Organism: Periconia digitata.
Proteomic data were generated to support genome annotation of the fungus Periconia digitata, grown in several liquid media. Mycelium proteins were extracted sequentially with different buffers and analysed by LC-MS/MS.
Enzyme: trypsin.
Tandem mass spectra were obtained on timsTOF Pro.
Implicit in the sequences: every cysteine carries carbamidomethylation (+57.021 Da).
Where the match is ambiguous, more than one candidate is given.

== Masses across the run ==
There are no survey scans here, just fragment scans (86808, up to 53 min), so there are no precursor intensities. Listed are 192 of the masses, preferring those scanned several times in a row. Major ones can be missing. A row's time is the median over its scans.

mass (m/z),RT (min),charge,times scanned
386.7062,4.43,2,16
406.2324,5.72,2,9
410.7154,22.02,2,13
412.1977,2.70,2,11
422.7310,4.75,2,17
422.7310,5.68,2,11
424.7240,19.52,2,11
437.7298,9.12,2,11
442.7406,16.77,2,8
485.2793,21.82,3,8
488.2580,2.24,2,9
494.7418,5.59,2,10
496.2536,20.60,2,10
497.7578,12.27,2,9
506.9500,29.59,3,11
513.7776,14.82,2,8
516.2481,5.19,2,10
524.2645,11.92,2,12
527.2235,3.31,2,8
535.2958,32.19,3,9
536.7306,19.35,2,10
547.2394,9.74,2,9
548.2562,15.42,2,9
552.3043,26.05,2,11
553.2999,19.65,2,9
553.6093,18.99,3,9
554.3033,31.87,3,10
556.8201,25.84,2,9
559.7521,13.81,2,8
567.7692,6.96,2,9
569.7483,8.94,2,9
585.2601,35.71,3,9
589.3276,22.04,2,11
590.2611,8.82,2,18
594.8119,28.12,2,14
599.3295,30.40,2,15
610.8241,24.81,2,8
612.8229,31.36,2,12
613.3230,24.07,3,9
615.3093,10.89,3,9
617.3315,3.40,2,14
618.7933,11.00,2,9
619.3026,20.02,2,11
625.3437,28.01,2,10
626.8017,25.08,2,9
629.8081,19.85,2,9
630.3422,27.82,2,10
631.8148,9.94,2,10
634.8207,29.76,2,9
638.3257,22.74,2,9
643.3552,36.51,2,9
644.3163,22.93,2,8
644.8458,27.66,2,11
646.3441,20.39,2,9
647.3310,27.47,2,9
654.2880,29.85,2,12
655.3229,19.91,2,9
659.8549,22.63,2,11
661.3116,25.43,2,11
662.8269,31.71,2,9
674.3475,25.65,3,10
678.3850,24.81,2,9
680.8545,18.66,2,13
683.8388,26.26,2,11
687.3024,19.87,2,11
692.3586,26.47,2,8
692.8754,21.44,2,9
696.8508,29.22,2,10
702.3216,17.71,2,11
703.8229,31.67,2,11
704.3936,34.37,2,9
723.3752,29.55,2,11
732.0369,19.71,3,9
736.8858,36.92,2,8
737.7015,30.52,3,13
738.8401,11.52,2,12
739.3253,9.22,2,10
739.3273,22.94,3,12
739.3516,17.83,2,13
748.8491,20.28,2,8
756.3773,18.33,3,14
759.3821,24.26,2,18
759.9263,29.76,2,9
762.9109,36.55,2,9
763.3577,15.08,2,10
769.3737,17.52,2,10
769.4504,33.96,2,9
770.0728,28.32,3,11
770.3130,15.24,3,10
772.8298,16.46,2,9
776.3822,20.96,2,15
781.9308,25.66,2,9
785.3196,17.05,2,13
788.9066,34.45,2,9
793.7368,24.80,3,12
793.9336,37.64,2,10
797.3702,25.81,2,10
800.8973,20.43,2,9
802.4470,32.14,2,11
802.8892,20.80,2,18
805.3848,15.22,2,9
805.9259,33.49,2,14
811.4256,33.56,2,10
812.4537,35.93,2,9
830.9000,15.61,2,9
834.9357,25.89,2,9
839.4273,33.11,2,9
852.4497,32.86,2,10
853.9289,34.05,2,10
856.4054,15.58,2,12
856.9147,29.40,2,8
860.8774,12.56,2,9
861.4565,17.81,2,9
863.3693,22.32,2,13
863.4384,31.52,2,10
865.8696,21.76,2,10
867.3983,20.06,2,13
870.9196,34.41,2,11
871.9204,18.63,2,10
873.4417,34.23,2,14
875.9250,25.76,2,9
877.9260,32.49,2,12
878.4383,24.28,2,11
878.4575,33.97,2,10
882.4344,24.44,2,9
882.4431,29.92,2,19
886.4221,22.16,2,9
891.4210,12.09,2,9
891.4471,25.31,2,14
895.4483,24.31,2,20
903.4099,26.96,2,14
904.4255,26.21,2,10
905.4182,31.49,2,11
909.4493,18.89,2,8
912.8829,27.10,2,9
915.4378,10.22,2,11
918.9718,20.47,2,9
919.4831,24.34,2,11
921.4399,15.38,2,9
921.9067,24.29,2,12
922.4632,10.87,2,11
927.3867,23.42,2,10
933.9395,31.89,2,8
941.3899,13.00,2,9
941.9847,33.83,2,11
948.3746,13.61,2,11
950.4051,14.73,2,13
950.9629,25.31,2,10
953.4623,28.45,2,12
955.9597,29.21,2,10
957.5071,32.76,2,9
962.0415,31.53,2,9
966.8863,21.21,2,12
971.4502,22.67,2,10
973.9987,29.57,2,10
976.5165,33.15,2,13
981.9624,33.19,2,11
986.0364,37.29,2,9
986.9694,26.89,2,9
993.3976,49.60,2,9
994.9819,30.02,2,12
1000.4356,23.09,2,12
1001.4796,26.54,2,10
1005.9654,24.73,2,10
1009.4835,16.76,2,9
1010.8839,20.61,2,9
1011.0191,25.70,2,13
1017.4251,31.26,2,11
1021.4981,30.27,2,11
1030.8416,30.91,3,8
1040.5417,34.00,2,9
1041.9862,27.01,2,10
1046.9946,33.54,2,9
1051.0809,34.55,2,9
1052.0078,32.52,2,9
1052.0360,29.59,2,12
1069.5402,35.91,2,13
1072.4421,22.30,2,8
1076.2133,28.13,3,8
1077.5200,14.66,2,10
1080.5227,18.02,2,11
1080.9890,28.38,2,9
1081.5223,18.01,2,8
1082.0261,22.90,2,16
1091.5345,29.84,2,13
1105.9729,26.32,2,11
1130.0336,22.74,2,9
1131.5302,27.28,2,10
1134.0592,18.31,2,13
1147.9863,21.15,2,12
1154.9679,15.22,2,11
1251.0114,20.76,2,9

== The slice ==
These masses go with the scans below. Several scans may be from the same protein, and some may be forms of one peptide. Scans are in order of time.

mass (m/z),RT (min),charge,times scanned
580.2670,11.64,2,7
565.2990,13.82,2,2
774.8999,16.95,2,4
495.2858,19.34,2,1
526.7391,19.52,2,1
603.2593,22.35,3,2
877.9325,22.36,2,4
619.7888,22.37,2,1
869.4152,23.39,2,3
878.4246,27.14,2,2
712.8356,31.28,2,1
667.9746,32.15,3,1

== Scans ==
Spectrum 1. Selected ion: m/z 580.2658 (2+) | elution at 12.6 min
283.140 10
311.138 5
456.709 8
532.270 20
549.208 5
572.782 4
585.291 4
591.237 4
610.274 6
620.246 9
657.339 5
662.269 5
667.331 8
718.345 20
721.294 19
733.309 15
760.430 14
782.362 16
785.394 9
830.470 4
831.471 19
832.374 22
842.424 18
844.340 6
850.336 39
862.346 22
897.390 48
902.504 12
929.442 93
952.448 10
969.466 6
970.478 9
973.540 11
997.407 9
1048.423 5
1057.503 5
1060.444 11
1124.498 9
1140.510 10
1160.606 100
Best match: ETPNWGEQAK - moderate, 70%
Identified fragments: 929.442 y8 | 718.345 y6 | 532.270 y5 | 456.709 y8-NH3^2+ | 610.274 b5-H2O

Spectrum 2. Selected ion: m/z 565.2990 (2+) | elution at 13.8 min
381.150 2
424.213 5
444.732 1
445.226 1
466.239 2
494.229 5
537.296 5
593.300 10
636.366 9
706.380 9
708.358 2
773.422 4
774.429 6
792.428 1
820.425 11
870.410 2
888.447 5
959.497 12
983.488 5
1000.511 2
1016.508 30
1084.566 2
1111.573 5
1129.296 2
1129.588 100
Best match: LGADHVINYK - very strong, 99%
Identified fragments: 1129.588 precursor | 1016.508 y9 | 959.497 y8 | 820.425 b8 | 593.300 b6 | 706.380 b7 | 636.366 y5 | 983.488 b9 | 424.213 y3 | 494.229 b5 | 537.296 y4 | 888.447 y7 | 773.422 y6 | 466.239 a5 | 381.150 internal-GADH | 444.732 y7^2+ | 792.428 a8

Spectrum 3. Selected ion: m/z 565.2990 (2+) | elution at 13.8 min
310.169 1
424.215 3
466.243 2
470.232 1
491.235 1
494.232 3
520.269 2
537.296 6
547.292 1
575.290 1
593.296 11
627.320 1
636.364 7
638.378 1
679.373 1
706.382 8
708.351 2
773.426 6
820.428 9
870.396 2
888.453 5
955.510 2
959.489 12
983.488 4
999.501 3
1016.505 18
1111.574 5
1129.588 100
Same precursor as scan 2 and at about the same time. Recurring here: scan 2's b9, y3, y4, y5, y6, y7, y8 and y9.
Best match: LGADHVINYK - very strong, 99%
Identified fragments: 1129.588 precursor | 1016.505 y9 | 959.489 y8 | 593.296 b6 | 820.428 b8 | 706.382 b7 | 636.364 y5 | 537.296 y4 | 773.426 y6 | 888.453 y7 | 983.488 b9 | 424.215 y3 | 494.232 b5 | 520.269 y4-NH3 | 575.290 b6-H2O | 310.169 y2

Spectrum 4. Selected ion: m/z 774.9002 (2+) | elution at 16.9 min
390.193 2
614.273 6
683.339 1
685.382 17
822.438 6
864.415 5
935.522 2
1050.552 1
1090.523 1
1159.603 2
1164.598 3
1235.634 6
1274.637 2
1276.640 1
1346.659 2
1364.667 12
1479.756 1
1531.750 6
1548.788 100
Best match: AIEANDIHPVVDQK - very strong, 99%
Identified fragments: 1548.788 precursor | 685.382 y6 | 1364.667 y12 | 822.438 y7 | 1235.634 y11 | 614.273 b6 | 864.415 b8 | 1164.598 y10 | 935.522 y8 | 1274.637 b12 | 1159.603 b11 | 1346.659 y12-H2O | 390.193 y3 | 1050.552 y9

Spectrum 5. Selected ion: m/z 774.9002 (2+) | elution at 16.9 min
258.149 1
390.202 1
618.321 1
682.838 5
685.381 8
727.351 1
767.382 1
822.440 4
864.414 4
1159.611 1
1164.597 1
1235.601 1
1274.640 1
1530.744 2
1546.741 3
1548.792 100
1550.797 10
The same precursor as scan 4 and at about the same time. Recurring here: that scan's b8, b11, b12, y3, y6, y7 and y10.
Best match: AIEANDIHPVVDQK - very strong, 99%
Identified fragments: 1548.792 precursor | 685.381 y6 | 682.838 y12^2+ | 864.414 b8 | 822.440 y7 | 1164.597 y10 | 390.202 y3 | 258.149 y2-NH3 | 1274.640 b12 | 618.321 y11^2+ | 727.351 b7 | 1159.611 b11

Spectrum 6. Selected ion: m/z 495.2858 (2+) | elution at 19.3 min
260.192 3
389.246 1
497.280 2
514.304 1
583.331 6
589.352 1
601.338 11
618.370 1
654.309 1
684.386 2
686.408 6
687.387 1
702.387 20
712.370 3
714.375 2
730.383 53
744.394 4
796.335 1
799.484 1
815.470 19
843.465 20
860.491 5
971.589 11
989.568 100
Best match: RFPLSELK - very strong, 99%
Identified fragments: 989.568 precursor | 730.383 b6 | 843.465 b7 | 702.387 a6 | 815.470 y7-H2O | 601.338 b5 | 583.331 b5-H2O | 686.408 y6 | 260.192 y2 | 712.370 b6-H2O | 497.280 b4-NH3 | 389.246 y3 | 514.304 b4 | 589.352 y5

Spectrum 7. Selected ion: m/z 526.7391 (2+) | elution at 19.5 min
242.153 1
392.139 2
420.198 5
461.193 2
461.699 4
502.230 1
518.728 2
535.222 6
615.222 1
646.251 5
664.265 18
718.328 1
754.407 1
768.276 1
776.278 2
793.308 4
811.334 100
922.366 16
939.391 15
Best match: LQFEDMNR - very strong, 99%
Identified fragments: 811.334 y6 | 664.265 y5 | 922.366 y7-NH3 | 939.391 y7 | 535.222 y4 | 420.198 y3 | 646.251 y5-H2O | 392.139 internal-FED | 461.193 y7-H2O^2+

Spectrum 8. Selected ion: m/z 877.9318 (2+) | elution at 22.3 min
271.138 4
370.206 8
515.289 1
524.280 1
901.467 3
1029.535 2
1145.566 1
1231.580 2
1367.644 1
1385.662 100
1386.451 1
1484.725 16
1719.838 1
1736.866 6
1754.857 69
Best match: NGVVPGSDGAGTVESVGPR - strong, 90%
Identified fragments: 1385.662 y15 | 1754.857 precursor | 1484.725 y16 | 370.206 b4 | 271.138 b3 | 901.467 y9 | 1029.535 y11 | 1231.580 y13 | 1367.644 y15-H2O | 524.280 b6 | 515.289 y5

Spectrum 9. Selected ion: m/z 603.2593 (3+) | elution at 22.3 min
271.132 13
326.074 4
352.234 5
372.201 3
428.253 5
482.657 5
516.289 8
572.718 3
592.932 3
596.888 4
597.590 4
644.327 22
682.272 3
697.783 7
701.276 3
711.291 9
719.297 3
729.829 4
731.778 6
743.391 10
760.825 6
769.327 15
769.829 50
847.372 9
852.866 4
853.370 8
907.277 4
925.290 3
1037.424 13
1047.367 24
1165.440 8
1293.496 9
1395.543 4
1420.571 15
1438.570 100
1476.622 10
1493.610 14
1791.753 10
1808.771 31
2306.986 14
Best match: NGVVPGSDGAGTVESVGPR + an iron(III) ion in place of three protons (+52.911 Da) (site open) - weak, 40%
Identified fragments: 1438.570 y15 | 1047.367 b12-H2O | 644.327 y6 | 769.327 y16^2+ | 1420.571 y15-H2O | 743.391 y7 | 847.372 y18^2+ | 1293.496 b14 | 711.291 y15-NH3^2+ | 760.825 y16-NH3^2+ | 597.590 precursor-NH3^3+ | 372.201 y7^2+

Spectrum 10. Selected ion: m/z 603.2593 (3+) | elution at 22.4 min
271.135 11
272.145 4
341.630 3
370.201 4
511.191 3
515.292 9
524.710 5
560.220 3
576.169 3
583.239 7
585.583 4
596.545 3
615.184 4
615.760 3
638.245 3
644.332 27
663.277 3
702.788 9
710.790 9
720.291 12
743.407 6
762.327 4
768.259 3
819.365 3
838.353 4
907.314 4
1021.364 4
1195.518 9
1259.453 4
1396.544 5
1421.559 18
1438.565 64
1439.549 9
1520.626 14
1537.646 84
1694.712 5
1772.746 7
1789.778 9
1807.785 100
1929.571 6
Best match: NGVVPGSDGAGTVESVGPR + an iron(III) ion in place of three protons (+52.911 Da) (site open) - weak, 40%
Identified fragments: 1537.646 y16 | 1438.565 y15 | 644.332 y6 | 1421.559 y15-NH3 | 1520.626 y16-NH3 | 271.135 b3 | 710.790 y15-H2O^2+ | 515.292 y5 | 743.407 y7 | 838.353 y18-H2O^2+ | 907.314 b10

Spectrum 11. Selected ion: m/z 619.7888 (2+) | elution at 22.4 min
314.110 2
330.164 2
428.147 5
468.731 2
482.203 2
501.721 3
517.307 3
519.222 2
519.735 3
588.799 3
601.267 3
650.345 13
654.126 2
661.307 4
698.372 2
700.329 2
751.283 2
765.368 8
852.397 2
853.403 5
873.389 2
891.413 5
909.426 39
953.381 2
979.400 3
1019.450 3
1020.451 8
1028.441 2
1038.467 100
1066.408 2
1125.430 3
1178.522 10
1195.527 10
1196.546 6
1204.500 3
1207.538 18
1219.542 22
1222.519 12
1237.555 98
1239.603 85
Best match: TVEGSDGFDALK - very strong, 99%
Identified fragments: 1038.467 y10 | 909.426 y9 | 650.345 y6 | 1020.451 y10-H2O | 765.368 y7 | 891.413 y9-H2O | 519.735 y10^2+ | 979.400 b10 | 852.397 y8 | 330.164 b3

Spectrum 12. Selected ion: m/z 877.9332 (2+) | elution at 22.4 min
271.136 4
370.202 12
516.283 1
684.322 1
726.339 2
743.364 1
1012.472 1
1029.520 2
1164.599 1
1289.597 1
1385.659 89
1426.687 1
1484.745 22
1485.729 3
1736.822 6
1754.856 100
The same precursor as scan 8 and at about the same time. Shared peaks include that scan's b3, b4, y11, y15 and y16.
Best match: NGVVPGSDGAGTVESVGPR - strong, 90%
Identified fragments: 1754.856 precursor | 1385.659 y15 | 1484.745 y16 | 370.202 b4 | 271.136 b3 | 1029.520 y11 | 726.339 b8 | 684.322 y15-H2O^2+ | 1012.472 b12 | 1426.687 b16

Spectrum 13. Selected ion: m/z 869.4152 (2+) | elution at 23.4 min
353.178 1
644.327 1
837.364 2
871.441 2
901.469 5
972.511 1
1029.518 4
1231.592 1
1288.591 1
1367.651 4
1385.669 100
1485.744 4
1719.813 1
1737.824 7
Best match: N[Ammonia-loss]GVVPGSDGAGTVESVGPR - very weak, 35%
Identified fragments: 1385.669 y15 | 1737.824 precursor | 901.469 y9 | 1367.651 y15-H2O | 1029.518 y11 | 837.364 b10 | 644.327 y6 | 1231.592 y13 | 972.511 y10 | 353.178 b4 | 1288.591 y14

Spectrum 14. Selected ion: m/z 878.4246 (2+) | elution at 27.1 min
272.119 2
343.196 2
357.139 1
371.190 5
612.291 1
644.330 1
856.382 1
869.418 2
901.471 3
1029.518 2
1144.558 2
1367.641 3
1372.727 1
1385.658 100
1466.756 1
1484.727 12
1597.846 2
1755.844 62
Compared with scan 12, the neutral mass is about 0.98 Da heavier. Shared peaks include that scan's y11, y15 and y16. Shifted by that mass: scan 12's b3 to 272.119, b4 to 371.190.
Best match: N[Deamidated]GVVPGSDGAGTVESVGPR - strong, 85%
Identified fragments: 1385.658 y15 | 1755.844 precursor | 1484.727 y16 | 371.190 b4 | 1367.641 y15-H2O | 901.471 y9 | 1029.518 y11 | 272.119 b3 | 869.418 precursor-H2O^2+ | 343.196 a4 | 1144.558 y12 | 612.291 b7 | 357.139 internal-PGSD | 644.330 y6

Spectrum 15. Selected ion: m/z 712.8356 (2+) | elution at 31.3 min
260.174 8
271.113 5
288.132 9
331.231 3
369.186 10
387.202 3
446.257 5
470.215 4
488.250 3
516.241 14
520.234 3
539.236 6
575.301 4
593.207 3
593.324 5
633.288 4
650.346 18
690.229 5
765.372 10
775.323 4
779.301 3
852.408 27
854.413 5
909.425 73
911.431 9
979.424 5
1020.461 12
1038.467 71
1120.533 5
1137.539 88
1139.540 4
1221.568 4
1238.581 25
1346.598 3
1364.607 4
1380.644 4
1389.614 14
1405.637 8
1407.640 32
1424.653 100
Against scan 11, the neutral mass is about 186.09 Da heavier. The peaks in common include that scan's y6, y7, y8, y9 and y10.
Best match: WTVEGSDGFDALK - very strong, 99%
Identified fragments: 1424.653 precursor | 1137.539 y11 | 909.425 y9 | 1038.467 y10 | 852.408 y8 | 1238.581 y12 | 650.346 y6 | 516.241 b4 | 1020.461 y10-H2O | 765.372 y7 | 369.186 b3-H2O | 288.132 b2 | 593.324 y5 | 446.257 y4 | 1221.568 y12-NH3 | 775.323 b7 | 387.202 b3 | 488.250 a4 | 331.231 y3

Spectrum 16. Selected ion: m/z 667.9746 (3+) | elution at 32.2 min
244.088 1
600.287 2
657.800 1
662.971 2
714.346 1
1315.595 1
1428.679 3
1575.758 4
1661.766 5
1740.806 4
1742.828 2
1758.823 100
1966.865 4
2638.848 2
Best match: DQPSFLDCLNHQCIVR - strong, 90%
Identified fragments: 1758.823 y14 | 1661.766 y13 | 1740.806 y14-H2O | 600.287 y9^2+ | 244.088 b2 | 714.346 y11^2+ | 657.800 y10^2+

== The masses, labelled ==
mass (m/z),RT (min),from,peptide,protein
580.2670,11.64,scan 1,ETPNWGEQAK (uncertain),"Enoyl reductase (ER) domain-containing protein (A0A9W4U467), if the peptide is right"
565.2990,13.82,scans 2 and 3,LGADHVINYK,Enoyl reductase (ER) domain-containing protein (A0A9W4U467)
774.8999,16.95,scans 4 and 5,AIEANDIHPVVDQK,Enoyl reductase (ER) domain-containing protein (A0A9W4U467)
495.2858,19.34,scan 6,RFPLSELK,Enoyl reductase (ER) domain-containing protein (A0A9W4U467)
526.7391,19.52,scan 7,LQFEDMNR,Enoyl reductase (ER) domain-containing protein (A0A9W4U467)
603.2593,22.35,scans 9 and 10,"NGVVPGSDGAGTVESVGPR plus an iron(III) ion in place of three protons (+52.911 Da), site not determined (only a guess)","Enoyl reductase (ER) domain-containing protein (A0A9W4U467), if the peptide is right"
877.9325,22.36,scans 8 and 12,NGVVPGSDGAGTVESVGPR,Enoyl reductase (ER) domain-containing protein (A0A9W4U467)
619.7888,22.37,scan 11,TVEGSDGFDALK,Enoyl reductase (ER) domain-containing protein (A0A9W4U467)
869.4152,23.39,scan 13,N[Ammonia-loss]GVVPGSDGAGTVESVGPR (only a guess),"Enoyl reductase (ER) domain-containing protein (A0A9W4U467), if the peptide is right"
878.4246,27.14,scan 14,N[Deamidated]GVVPGSDGAGTVESVGPR,Enoyl reductase (ER) domain-containing protein (A0A9W4U467)
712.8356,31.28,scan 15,WTVEGSDGFDALK,Enoyl reductase (ER) domain-containing protein (A0A9W4U467)
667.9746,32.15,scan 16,DQPSFLDCLNHQCIVR,Enoyl reductase (ER) domain-containing protein (A0A9W4U467)

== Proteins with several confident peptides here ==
- Scans 2, 3, 4, 5, 6, 7, 8, 11, 12, 14, 15 and 16: 8 peptides of Enoyl reductase (ER) domain-containing protein (PDIGIT_LOCUS1885, A0A9W4U467). These scans cover residues 9-21, 63-81, 211-220, 276-291 and 299-328 of its 348 residues. Scans 1, 9, 10 and 13 may belong here too.